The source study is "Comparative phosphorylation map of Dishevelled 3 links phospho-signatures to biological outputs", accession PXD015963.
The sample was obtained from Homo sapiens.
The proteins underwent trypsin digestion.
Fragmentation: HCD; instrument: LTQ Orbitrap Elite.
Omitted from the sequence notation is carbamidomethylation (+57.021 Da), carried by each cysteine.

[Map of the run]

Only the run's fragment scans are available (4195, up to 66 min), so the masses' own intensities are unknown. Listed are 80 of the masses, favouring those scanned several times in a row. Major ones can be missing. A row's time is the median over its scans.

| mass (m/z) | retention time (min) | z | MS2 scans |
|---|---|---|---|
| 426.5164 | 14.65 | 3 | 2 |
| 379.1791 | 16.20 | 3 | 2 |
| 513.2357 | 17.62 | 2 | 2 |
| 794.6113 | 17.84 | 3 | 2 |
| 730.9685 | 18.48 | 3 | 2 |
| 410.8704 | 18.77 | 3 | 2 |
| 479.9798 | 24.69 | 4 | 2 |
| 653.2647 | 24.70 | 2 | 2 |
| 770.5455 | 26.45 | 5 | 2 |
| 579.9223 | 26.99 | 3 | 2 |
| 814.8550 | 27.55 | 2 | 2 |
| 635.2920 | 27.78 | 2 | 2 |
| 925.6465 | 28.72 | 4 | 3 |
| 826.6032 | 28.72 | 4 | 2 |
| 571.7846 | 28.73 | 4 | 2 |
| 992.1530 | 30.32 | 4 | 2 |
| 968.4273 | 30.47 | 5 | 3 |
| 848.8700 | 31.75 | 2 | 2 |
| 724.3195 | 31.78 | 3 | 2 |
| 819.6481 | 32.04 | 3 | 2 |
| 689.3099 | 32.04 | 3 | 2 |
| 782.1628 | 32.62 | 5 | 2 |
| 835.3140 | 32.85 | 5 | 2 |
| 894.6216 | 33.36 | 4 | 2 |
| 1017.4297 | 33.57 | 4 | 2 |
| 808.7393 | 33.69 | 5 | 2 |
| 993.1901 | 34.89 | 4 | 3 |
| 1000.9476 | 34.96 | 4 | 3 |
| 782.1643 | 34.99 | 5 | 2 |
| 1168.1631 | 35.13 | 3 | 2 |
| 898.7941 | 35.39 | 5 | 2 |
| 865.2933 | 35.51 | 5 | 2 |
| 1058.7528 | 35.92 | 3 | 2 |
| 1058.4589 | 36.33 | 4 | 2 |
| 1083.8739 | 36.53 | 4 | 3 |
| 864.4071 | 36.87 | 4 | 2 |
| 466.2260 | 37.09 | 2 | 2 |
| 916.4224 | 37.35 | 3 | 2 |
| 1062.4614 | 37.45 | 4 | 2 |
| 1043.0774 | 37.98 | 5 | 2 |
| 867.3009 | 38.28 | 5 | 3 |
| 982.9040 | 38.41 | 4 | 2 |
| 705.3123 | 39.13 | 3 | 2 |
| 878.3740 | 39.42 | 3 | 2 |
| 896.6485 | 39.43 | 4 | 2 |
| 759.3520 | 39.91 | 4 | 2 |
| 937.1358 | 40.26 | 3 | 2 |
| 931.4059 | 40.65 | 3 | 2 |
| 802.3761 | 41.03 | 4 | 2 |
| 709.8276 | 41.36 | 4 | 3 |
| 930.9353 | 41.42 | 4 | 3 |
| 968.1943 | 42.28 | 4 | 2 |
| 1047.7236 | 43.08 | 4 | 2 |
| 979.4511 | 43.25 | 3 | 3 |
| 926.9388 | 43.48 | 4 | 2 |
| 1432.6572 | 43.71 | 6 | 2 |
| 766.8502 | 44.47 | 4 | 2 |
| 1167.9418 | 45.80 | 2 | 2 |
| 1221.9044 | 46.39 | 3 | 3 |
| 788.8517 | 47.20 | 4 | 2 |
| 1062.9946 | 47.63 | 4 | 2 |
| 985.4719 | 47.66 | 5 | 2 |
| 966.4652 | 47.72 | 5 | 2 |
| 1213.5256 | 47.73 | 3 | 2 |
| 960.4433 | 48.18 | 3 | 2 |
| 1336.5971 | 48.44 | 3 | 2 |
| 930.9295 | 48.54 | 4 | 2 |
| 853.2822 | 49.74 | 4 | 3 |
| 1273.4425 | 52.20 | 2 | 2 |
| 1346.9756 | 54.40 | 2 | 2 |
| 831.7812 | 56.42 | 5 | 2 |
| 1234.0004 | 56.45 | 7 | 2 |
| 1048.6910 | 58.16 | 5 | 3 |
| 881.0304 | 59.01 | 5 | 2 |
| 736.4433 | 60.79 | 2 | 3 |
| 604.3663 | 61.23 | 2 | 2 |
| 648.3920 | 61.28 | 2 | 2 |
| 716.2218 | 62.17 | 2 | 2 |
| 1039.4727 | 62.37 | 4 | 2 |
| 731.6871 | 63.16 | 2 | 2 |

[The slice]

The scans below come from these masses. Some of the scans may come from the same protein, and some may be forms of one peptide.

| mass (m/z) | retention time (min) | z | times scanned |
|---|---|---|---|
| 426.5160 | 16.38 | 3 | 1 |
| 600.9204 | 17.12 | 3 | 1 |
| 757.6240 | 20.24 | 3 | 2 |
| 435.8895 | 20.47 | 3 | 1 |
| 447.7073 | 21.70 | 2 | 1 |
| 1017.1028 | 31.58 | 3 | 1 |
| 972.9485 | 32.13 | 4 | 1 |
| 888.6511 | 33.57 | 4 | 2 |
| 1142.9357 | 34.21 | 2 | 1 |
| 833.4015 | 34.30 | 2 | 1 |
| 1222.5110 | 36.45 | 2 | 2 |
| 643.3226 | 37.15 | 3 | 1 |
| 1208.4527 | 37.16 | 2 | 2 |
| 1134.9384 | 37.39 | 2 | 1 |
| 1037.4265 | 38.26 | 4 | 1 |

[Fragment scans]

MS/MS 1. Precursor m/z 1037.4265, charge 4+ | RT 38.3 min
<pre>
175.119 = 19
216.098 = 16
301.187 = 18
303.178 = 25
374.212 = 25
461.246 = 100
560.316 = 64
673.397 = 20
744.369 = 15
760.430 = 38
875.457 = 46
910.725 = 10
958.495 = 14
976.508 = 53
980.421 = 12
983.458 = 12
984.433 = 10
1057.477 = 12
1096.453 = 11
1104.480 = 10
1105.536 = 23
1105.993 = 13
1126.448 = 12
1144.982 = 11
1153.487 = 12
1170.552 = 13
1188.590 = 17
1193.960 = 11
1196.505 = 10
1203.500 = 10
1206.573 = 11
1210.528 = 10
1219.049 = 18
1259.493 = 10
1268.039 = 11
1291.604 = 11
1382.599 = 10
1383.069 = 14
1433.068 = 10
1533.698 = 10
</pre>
Identified fragments: 175.119 [y1+ +R] | 303.178 [y2+ +Q] | 374.212 [y3+ +A] | 461.246 [y4+ +S] | 560.316 [y5+ +V] | 673.397 [y6+ +L] | 760.430 [y7+ +S] | 875.457 [y8+ +D] | 976.508 [y9+ +T] | 1105.536 [y10+ +E] | 216.098 [b3+ +TGG] | 744.369 [b8+] | 958.495 [y9-H2O+] | 1188.590 [y11-H3PO4+] | 1291.604 [b13-H3PO4+] | 1096.453 [b22-H3PO4++] | 1153.487 [b23-H3PO4++] | 1193.960 [b23-NH3++]
Candidate peptides:
- TGGIGDSRPPS[+79.9663]FHPHAGGGS[+79.9663]QENLDNDT[+79.9663]ETDSLVSAQR | tentative, 55%
- TGGIGDS[+79.9663]RPPSFHPHAGGGS[+79.9663]QENLDNDT[+79.9663]ETDSLVSAQR | speculative, 10%
- TGGIGDS[+79.9663]RPPS[+79.9663]FHPHAGGGSQENLDNDT[+79.9663]ETDSLVSAQR | speculative, 5%
These differ only in where the modification sits.
Source protein: Segment polarity protein dishevelled homolog DVL-3 (DVL3, Q92997), if the peptide is right

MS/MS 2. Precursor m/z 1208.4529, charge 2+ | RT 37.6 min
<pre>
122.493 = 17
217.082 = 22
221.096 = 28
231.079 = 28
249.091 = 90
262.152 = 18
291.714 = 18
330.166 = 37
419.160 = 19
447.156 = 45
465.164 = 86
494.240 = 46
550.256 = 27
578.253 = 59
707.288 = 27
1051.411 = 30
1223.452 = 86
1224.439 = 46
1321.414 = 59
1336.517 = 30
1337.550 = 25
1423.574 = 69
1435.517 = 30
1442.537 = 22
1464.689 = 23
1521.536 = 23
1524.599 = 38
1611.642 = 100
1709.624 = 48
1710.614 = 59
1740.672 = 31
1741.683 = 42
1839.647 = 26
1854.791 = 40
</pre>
Identified fragments: 262.152 [y2+ +SR] | 494.240 [y4+ +TM] | 1321.414 [y11+] | 1521.536 [y13+ +SL] | 1709.624 [y15+ +ST] | 249.091 [b2+ +M[+15.9949]T] | 465.164 [b4+ +SE] | 578.253 [b5+ +L] | 707.288 [b6+ +E] | 1051.411 [y9-H3PO4+] | 1223.452 [y11-H3PO4+] | 1336.517 [y12-H3PO4+] | 1423.574 [y13-H3PO4+] | 1524.599 [y14-H3PO4+] | 1611.642 [y15-H3PO4+] | 1740.672 [y16-H3PO4+] | 231.079 [b2-H2O+] | 447.156 [b4-H2O+] | 221.096 [a2+] | 550.256 [a5+] | 217.082 [int(SE)] | 330.166 [int(SEL)] | 1710.614 [y15+ isotope] | 1741.683 [y16-H3PO4+ isotope]
Candidate peptides:
- M[+15.9949]TSELESTSLGDS[+79.9663]DEEDTMSR | good, 95%
Source protein: Segment polarity protein dishevelled homolog DVL-2 (DVL2, O14641)

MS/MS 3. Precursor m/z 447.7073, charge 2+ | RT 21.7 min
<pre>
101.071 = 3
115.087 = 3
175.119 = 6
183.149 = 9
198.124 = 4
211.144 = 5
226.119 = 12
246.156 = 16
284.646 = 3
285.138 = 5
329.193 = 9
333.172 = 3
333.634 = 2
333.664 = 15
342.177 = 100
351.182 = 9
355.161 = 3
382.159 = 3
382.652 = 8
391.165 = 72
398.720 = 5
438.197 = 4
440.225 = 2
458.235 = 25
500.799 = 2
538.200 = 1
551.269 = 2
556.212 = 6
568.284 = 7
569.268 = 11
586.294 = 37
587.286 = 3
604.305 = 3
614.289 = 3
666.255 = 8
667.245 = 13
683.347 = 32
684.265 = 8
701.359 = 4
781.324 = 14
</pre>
Identified fragments: 175.119 [y1+ +R] | 246.156 [y2+ +A] | 556.212 [y4+ +ET[+79.9663]] | 684.265 [y5+ +Q] | 781.324 [y6+ +P] | 391.165 [y6++] | 211.144 [b2+ +LP] | 329.193 [y3-H3PO4+] | 458.235 [y4-H3PO4+] | 538.200 [y4-H2O+] | 586.294 [y5-H3PO4+] | 666.255 [y5-H2O+] | 667.245 [y5-NH3+] | 333.634 [y5-H2O++] | 683.347 [y6-H3PO4+] | 342.177 [y6-H3PO4++] | 382.159 [y6-H2O++] | 382.652 [y6-NH3++] | 183.149 [a2+] | 398.720 [prec-H3PO4++] | 198.124 [int(PQ-CO)] | 226.119 [int(PQ)] | 355.161 [int(PQE)] | 101.071 [imm. Q]
Candidate peptides:
- LPQET[+79.9663]AR | firm, 99%
Source protein: Protein phosphatase 1 regulatory subunit 3A (PPP1R3A, Q16821)

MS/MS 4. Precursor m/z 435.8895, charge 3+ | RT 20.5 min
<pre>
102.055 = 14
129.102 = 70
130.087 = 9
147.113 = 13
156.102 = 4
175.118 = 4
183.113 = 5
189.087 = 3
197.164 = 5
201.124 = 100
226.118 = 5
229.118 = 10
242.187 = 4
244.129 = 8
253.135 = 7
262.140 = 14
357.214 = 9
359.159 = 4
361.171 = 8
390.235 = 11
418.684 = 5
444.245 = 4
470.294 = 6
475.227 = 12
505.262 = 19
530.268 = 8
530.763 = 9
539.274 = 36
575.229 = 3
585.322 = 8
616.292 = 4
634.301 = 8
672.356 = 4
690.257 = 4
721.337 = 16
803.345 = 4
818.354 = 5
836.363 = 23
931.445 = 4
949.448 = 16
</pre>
Identified fragments: 175.118 [y1+ +R] | 836.363 [y6+] | 418.684 [y6++] | 949.448 [y7+ +I] | 475.227 [y7++] | 539.274 [y8++ +K] | 229.118 [b2+ +DL] | 357.214 [b3+ +K] | 470.294 [b4+ +I] | 530.763 [b8++] | 818.354 [y6-H2O+] | 931.445 [y7-H2O+] | 530.268 [y8-H2O++] | 201.124 [a2+]
Candidate peptides:
- DLKIFSY[+79.9663]IAR | fair, 80%
Source protein: Carboxyl-terminal PDZ ligand of neuronal nitric oxide synthase protein (NOS1AP, O75052), if the peptide is right

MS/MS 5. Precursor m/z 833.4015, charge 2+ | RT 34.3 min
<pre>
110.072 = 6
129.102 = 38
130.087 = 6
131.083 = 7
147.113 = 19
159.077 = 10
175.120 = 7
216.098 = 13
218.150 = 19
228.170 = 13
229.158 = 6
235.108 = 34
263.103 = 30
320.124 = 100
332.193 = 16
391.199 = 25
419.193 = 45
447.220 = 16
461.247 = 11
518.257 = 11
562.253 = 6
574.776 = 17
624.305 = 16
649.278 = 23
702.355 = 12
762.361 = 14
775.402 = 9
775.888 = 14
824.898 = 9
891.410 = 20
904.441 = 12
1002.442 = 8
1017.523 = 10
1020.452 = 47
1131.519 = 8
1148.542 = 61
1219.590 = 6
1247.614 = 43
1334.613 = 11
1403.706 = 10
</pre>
Identified fragments: 147.113 [y1+ +K] | 218.150 [y2+ +A] | 332.193 [y3+ +N] | 447.220 [y4+ +D] | 562.253 [y5+ +D] | 649.278 [y6+ +S] | 762.361 [y7+ +I] | 891.410 [y8+ +E] | 1020.452 [y9+ +E] | 1148.542 [y10+ +K] | 574.776 [y10++] | 1247.614 [y11+ +V] | 624.305 [y11++] | 1403.706 [y13+ +GV] | 702.355 [y13++] | 775.888 [y14++ +F] | 263.103 [b2+ +DF] | 320.124 [b3+ +G] | 419.193 [b4+ +V] | 518.257 [b5+ +V] | 775.402 [b7+ +KE] | 904.441 [b8+ +E] | 1017.523 [b9+ +I] | 1219.590 [b11+ +SD] | 1334.613 [b12+ +D] | 129.102 [y1-H2O+] | 130.087 [y1-NH3+] | 1002.442 [y9-H2O+] | 1131.519 [y10-NH3+] | 235.108 [a2+] | 391.199 [a4+] | 824.898 [prec-NH3++] | 228.170 [int(VK)]
Candidate peptides:
- DFGVVKEEISDDNAK | firm, 99%
Source protein: Segment polarity protein dishevelled homolog DVL-3 (DVL3, Q92997)

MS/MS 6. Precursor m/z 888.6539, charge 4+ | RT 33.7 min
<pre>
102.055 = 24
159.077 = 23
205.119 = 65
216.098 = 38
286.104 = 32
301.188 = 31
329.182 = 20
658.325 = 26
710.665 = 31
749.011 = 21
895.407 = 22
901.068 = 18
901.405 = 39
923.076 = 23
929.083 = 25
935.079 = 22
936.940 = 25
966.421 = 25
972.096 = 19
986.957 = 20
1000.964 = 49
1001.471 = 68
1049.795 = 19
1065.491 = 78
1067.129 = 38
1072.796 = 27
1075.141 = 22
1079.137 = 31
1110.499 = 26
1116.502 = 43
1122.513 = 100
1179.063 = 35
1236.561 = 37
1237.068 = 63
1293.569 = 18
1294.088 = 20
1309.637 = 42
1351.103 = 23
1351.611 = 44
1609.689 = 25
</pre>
Identified fragments: 205.119 [y2+ +VS] | 966.421 [y9+] | 1075.141 [y31+++] | 159.077 [b2+ +TG] | 216.098 [b3+ +G] | 329.182 [b4+ +I] | 1309.637 [b13+] | 936.940 [b20++] | 1000.964 [b21++ +Q] | 1065.491 [b22++ +E] | 710.665 [b22+++] | 1122.513 [b23++ +N] | 1179.063 [b24++ +L] | 1236.561 [b25++ +D] | 1293.569 [b26++ +N] | 1351.103 [b27++ +D] | 901.068 [b27+++] | 1049.795 [b31+++] | 1116.502 [b33+++ +SL] | 301.188 [a4+] | 102.055 [imm. E] | 901.405 [b27+++ isotope] | 1001.471 [b21++ isotope] | 1237.068 [b25++ isotope] | 1351.611 [b27++ isotope]
Candidate peptides:
- TGGIGDSRPPSFHPHAGGGSQENLDNDTETDSLVS | good, 90%
Source protein: Segment polarity protein dishevelled homolog DVL-3 (DVL3, Q92997)

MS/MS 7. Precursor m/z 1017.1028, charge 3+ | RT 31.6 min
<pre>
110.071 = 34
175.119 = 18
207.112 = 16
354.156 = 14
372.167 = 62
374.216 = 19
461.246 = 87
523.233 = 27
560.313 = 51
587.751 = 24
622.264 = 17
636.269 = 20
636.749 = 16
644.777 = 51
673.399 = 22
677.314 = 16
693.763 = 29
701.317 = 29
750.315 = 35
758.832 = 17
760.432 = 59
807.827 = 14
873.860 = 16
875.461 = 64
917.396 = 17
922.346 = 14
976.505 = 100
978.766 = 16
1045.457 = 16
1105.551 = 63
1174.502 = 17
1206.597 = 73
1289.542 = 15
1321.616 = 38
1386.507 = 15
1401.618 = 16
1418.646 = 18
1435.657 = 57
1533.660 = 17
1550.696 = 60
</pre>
Identified fragments: 175.119 [y1+ +R] | 374.216 [y3+ +AQ] | 461.246 [y4+ +S] | 560.313 [y5+ +V] | 673.399 [y6+ +L] | 760.432 [y7+ +S] | 875.461 [y8+ +D] | 976.505 [y9+ +T] | 1105.551 [y10+ +E] | 1206.597 [y11+ +T] | 1321.616 [y12+ +D] | 1435.657 [y13+ +N] | 1550.696 [y14+ +D] | 372.167 [b3+ +SFH] | 677.314 [b6+ +PHA] | 636.749 [b12++] | 1386.507 [b13+ +N] | 693.763 [b13++] | 750.315 [b14++ +L] | 807.827 [b15++ +D] | 922.346 [b17++ +ND] | 1418.646 [y13-NH3+] | 1533.660 [y14-NH3+] | 354.156 [b3-H2O+] | 917.396 [b10-H3PO4+] | 1045.457 [b11-H3PO4+] | 523.233 [b11-H3PO4++] | 1174.502 [b12-H3PO4+] | 587.751 [b12-H3PO4++] | 644.777 [b13-H3PO4++] | 1401.618 [b14-H3PO4+] | 701.317 [b14-H3PO4++] | 758.832 [b15-H3PO4++] | 1289.542 [b25-H3PO4++] | 207.112 [a2+] | 110.071 [imm. H]
Candidate peptides:
- SFHPHAGGGS[+79.9663]QENLDNDTETDSLVSAQR | firm, 99%
Source protein: Segment polarity protein dishevelled homolog DVL-3 (DVL3, Q92997)

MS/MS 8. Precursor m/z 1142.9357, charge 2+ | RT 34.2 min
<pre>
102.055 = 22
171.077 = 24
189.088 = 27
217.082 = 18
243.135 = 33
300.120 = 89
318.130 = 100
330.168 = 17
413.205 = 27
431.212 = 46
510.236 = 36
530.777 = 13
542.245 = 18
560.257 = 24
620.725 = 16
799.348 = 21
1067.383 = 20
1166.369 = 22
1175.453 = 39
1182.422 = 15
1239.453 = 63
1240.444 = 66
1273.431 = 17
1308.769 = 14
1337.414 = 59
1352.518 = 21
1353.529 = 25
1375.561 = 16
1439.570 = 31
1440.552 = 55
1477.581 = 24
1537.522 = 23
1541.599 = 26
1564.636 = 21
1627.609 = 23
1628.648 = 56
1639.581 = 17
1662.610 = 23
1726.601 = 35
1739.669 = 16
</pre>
Identified fragments: 510.236 [y4+] | 1337.414 [y11+] | 1537.522 [y13+ +SL] | 189.088 [b2+ +TS] | 318.130 [b3+ +E] | 431.212 [b4+ +L] | 560.257 [b5+ +E] | 1067.383 [y9-H3PO4+] | 1182.422 [y10-H3PO4+] | 1239.453 [y11-H3PO4+] | 1352.518 [y12-H3PO4+] | 1439.570 [y13-H3PO4+] | 1627.609 [y15-H3PO4+] | 171.077 [b2-H2O+] | 300.120 [b3-H2O+] | 413.205 [b4-H2O+] | 542.245 [b5-H2O+] | 217.082 [int(SE)] | 243.135 [int(EL)] | 330.168 [int(SEL)] | 102.055 [imm. E] | 1353.529 [y12-H3PO4+ isotope]
Candidate peptides:
- TSELESTSLGDS[+79.9663]DEEDTM[+15.9949]SR | fair, 80%
- TSELESTSLGDSDEEDTM[+15.9949]S[+79.9663]R | speculative, 10%
- TSELESTSLGDSDEEDT[+79.9663]M[+15.9949]SR | speculative, 5%
These differ only in where the modification sits.
Source protein: Segment polarity protein dishevelled homolog DVL-2 (DVL2, O14641)

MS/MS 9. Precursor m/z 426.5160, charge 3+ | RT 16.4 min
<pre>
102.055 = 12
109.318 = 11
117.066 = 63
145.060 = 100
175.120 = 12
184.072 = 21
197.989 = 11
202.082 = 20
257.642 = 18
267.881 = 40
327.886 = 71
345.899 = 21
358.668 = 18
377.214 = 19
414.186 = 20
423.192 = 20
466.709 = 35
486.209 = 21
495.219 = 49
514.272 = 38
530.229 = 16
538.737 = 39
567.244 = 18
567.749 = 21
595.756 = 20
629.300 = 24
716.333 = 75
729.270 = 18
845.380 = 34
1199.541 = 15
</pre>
Identified fragments: 175.120 [y1+ +R] | 377.214 [y3+ +TT] | 514.272 [y4+ +H] | 257.642 [y4++] | 629.300 [y5+ +D] | 716.333 [y6+ +S] | 358.668 [y6++] | 845.380 [y7+ +E] | 423.192 [y7++] | 466.709 [y8++ +S] | 495.219 [y9++ +G] | 538.737 [y10++ +S] | 567.244 [y11++ +G] | 595.756 [y12++ +G] | 145.060 [b2+ +SG] | 202.082 [b3+ +G] | 414.186 [y7-H2O++] | 486.209 [y9-H2O++] | 530.229 [y10-NH3++] | 184.072 [b3-H2O+] | 117.066 [a2+] | 102.055 [imm. E] | 567.749 [y11++ isotope]
Candidate peptides:
- SGGSGSESDHTTR | firm, 99%
Source protein: Segment polarity protein dishevelled homolog DVL-3 (DVL3, Q92997)

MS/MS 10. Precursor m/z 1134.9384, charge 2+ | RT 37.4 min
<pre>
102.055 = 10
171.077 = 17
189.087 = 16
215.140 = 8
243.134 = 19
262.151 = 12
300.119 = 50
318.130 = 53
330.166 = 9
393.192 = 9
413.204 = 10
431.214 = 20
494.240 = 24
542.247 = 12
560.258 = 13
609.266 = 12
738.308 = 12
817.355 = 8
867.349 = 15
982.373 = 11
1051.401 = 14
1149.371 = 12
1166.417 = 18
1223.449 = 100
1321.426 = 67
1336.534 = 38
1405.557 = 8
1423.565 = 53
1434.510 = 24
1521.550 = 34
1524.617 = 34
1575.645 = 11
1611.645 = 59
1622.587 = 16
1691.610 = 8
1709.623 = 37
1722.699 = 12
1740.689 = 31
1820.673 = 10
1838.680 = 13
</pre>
Relative to scan 2, the neutral mass is about 147.03 Da lighter. The peaks in common include scan 2's y2+, y4+, y11+, y13+ and y15+. Shifted by that mass: scan 2's b4+ to 318.130 (b3+ here), b5+ to 431.214 (b4+ here), b6+ to 560.258 (b5+ here).
Identified fragments: 262.151 [y2+ +SR] | 393.192 [y3+ +M] | 494.240 [y4+ +T] | 609.266 [y5+ +D] | 738.308 [y6+ +E] | 867.349 [y7+ +E] | 982.373 [y8+ +D] | 1149.371 [y9+ +S[+79.9663]] | 1321.426 [y11+ +GD] | 1434.510 [y12+ +L] | 1521.550 [y13+ +S] | 1622.587 [y14+ +T] | 1709.623 [y15+ +S] | 1838.680 [y16+ +E] | 189.087 [b2+ +TS] | 318.130 [b3+ +E] | 431.214 [b4+ +L] | 560.258 [b5+ +E] | 1051.401 [y9-H3PO4+] | 1166.417 [y10-H3PO4+] | 1223.449 [y11-H3PO4+] | 1336.534 [y12-H3PO4+] | 1423.565 [y13-H3PO4+] | 1524.617 [y14-H3PO4+] | 1611.645 [y15-H3PO4+] | 1691.610 [y15-H2O+] | 1740.689 [y16-H3PO4+] | 1820.673 [y16-H2O+] | 171.077 [b2-H2O+] | 300.119 [b3-H2O+] | 413.204 [b4-H2O+] | 542.247 [b5-H2O+] | 817.355 [b8-H2O+] | 215.140 [int(EL-CO)] | 243.134 [int(EL)] | 330.166 [int(SEL)] | 102.055 [imm. E]
Candidate peptides:
- TSELESTSLGDS[+79.9663]DEEDTMSR | firm, 99%
Source protein: Segment polarity protein dishevelled homolog DVL-2 (DVL2, O14641)

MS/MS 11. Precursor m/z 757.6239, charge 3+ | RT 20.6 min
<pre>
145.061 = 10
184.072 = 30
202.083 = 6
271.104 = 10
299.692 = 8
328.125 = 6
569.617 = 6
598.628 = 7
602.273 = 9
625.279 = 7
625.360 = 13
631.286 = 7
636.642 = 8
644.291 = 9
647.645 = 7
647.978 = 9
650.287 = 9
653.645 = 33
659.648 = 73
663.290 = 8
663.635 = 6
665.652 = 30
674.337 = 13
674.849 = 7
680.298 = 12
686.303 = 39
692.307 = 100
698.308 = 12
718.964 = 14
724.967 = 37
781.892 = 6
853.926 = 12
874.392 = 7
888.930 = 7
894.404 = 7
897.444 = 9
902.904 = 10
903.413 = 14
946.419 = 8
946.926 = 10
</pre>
Identified fragments: 299.692 [y5++] | 674.337 [y11++] | 145.061 [b2+ +SG] | 202.083 [b3+ +G] | 874.392 [y15-H3PO4++] | 902.904 [y16-H3PO4++] | 184.072 [b3-H2O+] | 271.104 [b4-H3PO4+] | 328.125 [b5-H3PO4+] | 724.967 [prec-H3PO4+++] | 903.413 [y16-H3PO4++ isotope]
Candidate peptides:
- SGGS[+79.9663]GS[+79.9663]ESDHTTRSS[+79.9663]LRGPR | speculative, 10%
- SGGS[+79.9663]GS[+79.9663]ESDHTTRS[+79.9663]SLRGPR | speculative, 5%
- SGGS[+79.9663]GSES[+79.9663]DHTTRSS[+79.9663]LRGPR | speculative, 5%
- S[+79.9663]GGSGS[+79.9663]ESDHTTRSS[+79.9663]LRGPR | speculative, 5%
These differ only in where the modification sits.
Source protein: Segment polarity protein dishevelled homolog DVL-3 (DVL3, Q92997), if the peptide is right

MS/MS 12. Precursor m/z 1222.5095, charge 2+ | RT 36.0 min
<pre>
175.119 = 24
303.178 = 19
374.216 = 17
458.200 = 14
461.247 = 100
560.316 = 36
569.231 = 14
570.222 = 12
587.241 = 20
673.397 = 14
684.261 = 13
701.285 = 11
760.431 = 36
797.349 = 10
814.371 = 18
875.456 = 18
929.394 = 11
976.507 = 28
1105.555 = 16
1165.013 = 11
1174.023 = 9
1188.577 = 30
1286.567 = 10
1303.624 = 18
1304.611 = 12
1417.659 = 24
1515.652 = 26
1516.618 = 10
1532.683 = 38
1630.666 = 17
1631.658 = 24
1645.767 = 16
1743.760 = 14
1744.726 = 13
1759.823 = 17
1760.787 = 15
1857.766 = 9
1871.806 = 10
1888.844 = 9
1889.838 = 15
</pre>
Against scan 7, the neutral mass is about 605.28 Da lighter. The peaks in common include that scan's y3+, y4+, y5+, y6+, y7+, y8+, y9+ and y10+.
Identified fragments: 175.119 [y1+ +R] | 303.178 [y2+ +Q] | 374.216 [y3+ +A] | 461.247 [y4+ +S] | 560.316 [y5+ +V] | 673.397 [y6+ +L] | 760.431 [y7+ +S] | 875.456 [y8+ +D] | 976.507 [y9+ +T] | 1105.555 [y10+ +E] | 1286.567 [y11+ +T[+79.9663]] | 1515.652 [y13+ +ND] | 1630.666 [y14+ +D] | 1743.760 [y15+ +L] | 1857.766 [y16+ +N] | 458.200 [b6+] | 587.241 [b7+ +E] | 701.285 [b8+ +N] | 814.371 [b9+ +L] | 929.394 [b10+ +D] | 1188.577 [y11-H3PO4+] | 1303.624 [y12-H3PO4+] | 1417.659 [y13-H3PO4+] | 1532.683 [y14-H3PO4+] | 1645.767 [y15-H3PO4+] | 1759.823 [y16-H3PO4+] | 1888.844 [y17-H3PO4+] | 569.231 [b7-H2O+] | 570.222 [b7-NH3+] | 684.261 [b8-NH3+] | 797.349 [b9-NH3+] | 1631.658 [y14+ isotope] | 1889.838 [y17-H3PO4+ isotope]
Candidate peptides:
- AGGGSQENLDNDT[+79.9663]ETDSLVSAQR | firm, 99%
Source protein: Segment polarity protein dishevelled homolog DVL-3 (DVL3, Q92997)

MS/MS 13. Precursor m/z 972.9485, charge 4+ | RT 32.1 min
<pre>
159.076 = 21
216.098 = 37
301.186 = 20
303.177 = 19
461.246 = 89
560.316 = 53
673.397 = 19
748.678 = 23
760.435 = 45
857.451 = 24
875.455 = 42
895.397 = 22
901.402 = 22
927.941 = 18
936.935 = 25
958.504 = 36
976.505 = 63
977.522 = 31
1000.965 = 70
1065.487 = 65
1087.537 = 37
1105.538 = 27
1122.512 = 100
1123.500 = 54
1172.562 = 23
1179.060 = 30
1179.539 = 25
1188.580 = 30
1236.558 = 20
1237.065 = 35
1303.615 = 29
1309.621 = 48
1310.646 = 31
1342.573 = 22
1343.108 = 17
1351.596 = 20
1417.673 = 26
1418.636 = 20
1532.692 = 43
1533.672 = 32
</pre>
Identified fragments: 303.177 [y2+ +QR] | 461.246 [y4+ +SA] | 560.316 [y5+ +V] | 673.397 [y6+ +L] | 760.435 [y7+ +S] | 875.455 [y8+ +D] | 976.505 [y9+ +T] | 1105.538 [y10+ +E] | 1188.580 [y11+ +T[-18.0106]] | 1303.615 [y12+ +D] | 1417.673 [y13+ +N] | 1532.692 [y14+ +D] | 159.076 [b2+ +TG] | 216.098 [b3+ +G] | 1172.562 [b12+] | 1309.621 [b13+ +H] | 936.935 [b20++] | 1000.965 [b21++ +Q] | 1065.487 [b22++ +E] | 1122.512 [b23++ +N] | 748.678 [b23+++] | 1179.060 [b24++ +L] | 1236.558 [b25++ +D] | 857.451 [y8-H2O+] | 958.504 [y9-H2O+] | 1087.537 [y10-H2O+] | 927.941 [b20-H2O++] | 1342.573 [b27-NH3++] | 1237.065 [b25++ isotope]
Candidate peptides:
- TGGIGDSRPPSFHPHAGGGSQENLDNDT[-18.0106]ETDSLVSAQR | tentative, 45%
- TGGIGDSRPPSFHPHAGGGSQENLDNDTET[-18.0106]DSLVSAQR | speculative, 20%
- TGGIGDSRPPSFHPHAGGGSQENLDNDTE[-18.0106]TDSLVSAQR | speculative, 15%
These differ only in where the modification sits.
Source protein: Segment polarity protein dishevelled homolog DVL-3 (DVL3, Q92997), if the peptide is right

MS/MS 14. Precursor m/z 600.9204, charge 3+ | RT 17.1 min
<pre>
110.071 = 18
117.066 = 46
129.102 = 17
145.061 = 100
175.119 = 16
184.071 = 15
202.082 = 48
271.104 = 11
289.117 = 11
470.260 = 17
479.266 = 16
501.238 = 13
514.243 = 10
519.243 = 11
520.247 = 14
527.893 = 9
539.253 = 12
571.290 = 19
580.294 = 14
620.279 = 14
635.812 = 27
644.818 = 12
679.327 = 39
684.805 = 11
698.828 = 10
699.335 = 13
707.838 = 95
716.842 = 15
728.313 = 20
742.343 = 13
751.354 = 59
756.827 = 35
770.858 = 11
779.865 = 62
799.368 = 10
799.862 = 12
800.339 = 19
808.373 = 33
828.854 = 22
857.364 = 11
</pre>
Identified fragments: 175.119 [y1+ +R] | 519.243 [y8++] | 620.279 [y10++ +SD] | 684.805 [y11++ +E] | 728.313 [y12++ +S] | 756.827 [y13++ +G] | 800.339 [y14++ +S] | 828.854 [y15++ +G] | 857.364 [y16++ +G] | 145.061 [b2+ +SG] | 202.082 [b3+ +G] | 289.117 [b4+ +S] | 470.260 [y8-H3PO4++] | 571.290 [y10-H3PO4++] | 635.812 [y11-H3PO4++] | 679.327 [y12-H3PO4++] | 707.838 [y13-H3PO4++] | 751.354 [y14-H3PO4++] | 779.865 [y15-H3PO4++] | 808.373 [y16-H3PO4++] | 184.071 [b3-H2O+] | 271.104 [b4-H2O+] | 117.066 [a2+] | 110.071 [imm. H]
Candidate peptides:
- SGGSGSESDHTTRS[+79.9663]SLR | speculative, 30%
- SGGSGSESDHTTRSS[+79.9663]LR | speculative, 25%
- SGGSGSESDHTT[+79.9663]RSSLR | speculative, 15%
- SGGSGSESDHT[+79.9663]TRSSLR | speculative, 15%
These differ only in where the modification sits.
Source protein: Segment polarity protein dishevelled homolog DVL-3 (DVL3, Q92997)

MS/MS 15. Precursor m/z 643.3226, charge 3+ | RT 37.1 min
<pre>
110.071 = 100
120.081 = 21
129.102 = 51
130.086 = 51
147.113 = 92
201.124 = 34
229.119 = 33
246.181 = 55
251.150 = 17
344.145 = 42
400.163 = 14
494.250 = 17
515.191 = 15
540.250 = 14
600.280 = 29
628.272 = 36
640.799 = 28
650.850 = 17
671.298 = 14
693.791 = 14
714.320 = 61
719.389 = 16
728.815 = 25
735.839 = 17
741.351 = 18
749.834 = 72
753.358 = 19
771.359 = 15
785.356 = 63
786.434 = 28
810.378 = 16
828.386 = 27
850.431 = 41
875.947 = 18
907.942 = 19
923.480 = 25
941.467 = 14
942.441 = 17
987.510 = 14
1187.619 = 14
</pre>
Identified fragments: 147.113 [y1+ +K] | 246.181 [y2+ +V] | 850.431 [y8+] | 494.250 [y9++ +H] | 1187.619 [y11+ +SI] | 650.850 [y12++ +L] | 719.389 [y13++ +H] | 907.942 [y16++ +DDF] | 229.119 [b2+ +LD] | 344.145 [b3+ +D] | 628.272 [b5+ +FH] | 741.351 [b6+ +L] | 828.386 [b7+ +S] | 941.467 [b8+ +I] | 640.799 [b11++ +HSD] | 714.320 [b12++ +M[+15.9949]] | 749.834 [b13++ +A] | 785.356 [b14++ +A] | 129.102 [y1-H2O+] | 130.086 [y1-NH3+] | 786.434 [y8-CH4SO+] | 875.947 [y16-CH4SO++] | 810.378 [b7-H2O+] | 201.124 [a2+] | 600.280 [a5+] | 251.150 [int(HL)] | 400.163 [int(DFH)] | 515.191 [int(DDFH)] | 110.071 [imm. H] | 120.081 [imm. F]
Candidate peptides:
- LDDFHLSIHSDM[+15.9949]AAIVK | firm, 99%
Source protein: Segment polarity protein dishevelled homolog DVL-3 (DVL3, Q92997)

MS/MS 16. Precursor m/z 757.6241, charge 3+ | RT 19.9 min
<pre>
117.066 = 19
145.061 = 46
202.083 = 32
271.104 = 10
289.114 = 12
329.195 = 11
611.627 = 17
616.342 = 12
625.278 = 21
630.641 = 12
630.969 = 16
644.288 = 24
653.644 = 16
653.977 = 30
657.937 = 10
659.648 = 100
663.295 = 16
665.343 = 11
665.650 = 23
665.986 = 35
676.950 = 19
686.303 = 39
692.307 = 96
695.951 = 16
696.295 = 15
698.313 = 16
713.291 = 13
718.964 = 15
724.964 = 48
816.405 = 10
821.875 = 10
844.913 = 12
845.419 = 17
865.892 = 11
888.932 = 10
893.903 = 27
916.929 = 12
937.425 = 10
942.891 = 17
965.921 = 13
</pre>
Identified fragments: 329.195 [y3+ +GPR] | 145.061 [b2+ +SG] | 202.083 [b3+ +G] | 289.114 [b4+ +S] | 665.343 [y11-H3PO4++] | 942.891 [y16-H3PO4++] | 271.104 [b4-H2O+] | 117.066 [a2+] | 724.964 [prec-H3PO4+++]
Candidate peptides:
- SGGSGSES[+79.9663]DHTTRS[+79.9663]S[+79.9663]LRGPR | speculative, 10%
- SGGSGS[+79.9663]ES[+79.9663]DHTTRSS[+79.9663]LRGPR | speculative, 5%
- SGGSGS[+79.9663]ES[+79.9663]DHTTRS[+79.9663]SLRGPR | speculative, 5%
- SGGSGS[+79.9663]ESDHTTRS[+79.9663]S[+79.9663]LRGPR | speculative, 5%
These differ only in where the modification sits.
Source protein: Segment polarity protein dishevelled homolog DVL-3 (DVL3, Q92997), if the peptide is right

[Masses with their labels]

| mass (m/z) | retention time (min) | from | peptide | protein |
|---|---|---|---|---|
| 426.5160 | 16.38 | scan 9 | SGGSGSESDHTTR | DVL3 |
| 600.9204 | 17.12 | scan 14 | SGGSGSESDHTTRS[+79.9663]SLR (site uncertain) | DVL3 |
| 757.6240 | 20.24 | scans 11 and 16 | SGGS[+79.9663]GS[+79.9663]ESDHTTRSS[+79.9663]LRGPR (only a guess) | DVL3, if the peptide is right |
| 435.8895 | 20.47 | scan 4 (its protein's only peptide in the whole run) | DLKIFSY[+79.9663]IAR (uncertain) | NOS1AP, if the peptide is right (rests on one peptide) |
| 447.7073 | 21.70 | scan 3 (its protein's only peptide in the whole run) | LPQET[+79.9663]AR | PPP1R3A (rests on one peptide) |
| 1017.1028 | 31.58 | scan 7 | SFHPHAGGGS[+79.9663]QENLDNDTETDSLVSAQR | DVL3 |
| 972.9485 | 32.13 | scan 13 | TGGIGDSRPPSFHPHAGGGSQENLDNDT[-18.0106]ETDSLVSAQR (only a guess) | DVL3, if the peptide is right |
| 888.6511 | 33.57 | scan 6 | TGGIGDSRPPSFHPHAGGGSQENLDNDTETDSLVS | DVL3 |
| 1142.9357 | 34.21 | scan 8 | TSELESTSLGDS[+79.9663]DEEDTM[+15.9949]SR (site uncertain) | DVL2 |
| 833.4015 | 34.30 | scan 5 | DFGVVKEEISDDNAK | DVL3 |
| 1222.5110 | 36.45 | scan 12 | AGGGSQENLDNDT[+79.9663]ETDSLVSAQR | DVL3 |
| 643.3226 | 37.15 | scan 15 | LDDFHLSIHSDM[+15.9949]AAIVK | DVL3 |
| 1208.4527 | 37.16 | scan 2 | M[+15.9949]TSELESTSLGDS[+79.9663]DEEDTMSR | DVL2 |
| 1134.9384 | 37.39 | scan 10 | TSELESTSLGDS[+79.9663]DEEDTMSR | DVL2 |
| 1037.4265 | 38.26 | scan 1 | TGGIGDSRPPS[+79.9663]FHPHAGGGS[+79.9663]QENLDNDT[+79.9663]ETDSLVSAQR (uncertain) | DVL3, if the peptide is right |

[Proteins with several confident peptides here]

- Scans 2, 8 and 10: 2 peptides of Segment polarity protein dishevelled homolog DVL-2 (DVL2, O14641). These scans cover residues 199-219 of its 736 residues.
- Scans 5, 6, 7, 9, 12, 14 and 15: 7 peptides of Segment polarity protein dishevelled homolog DVL-3 (DVL3, Q92997). These scans cover residues 52-66, 106-143, 401-417 and 598-614 of its 716 residues. Scans 1, 11, 13 and 16 may belong here too.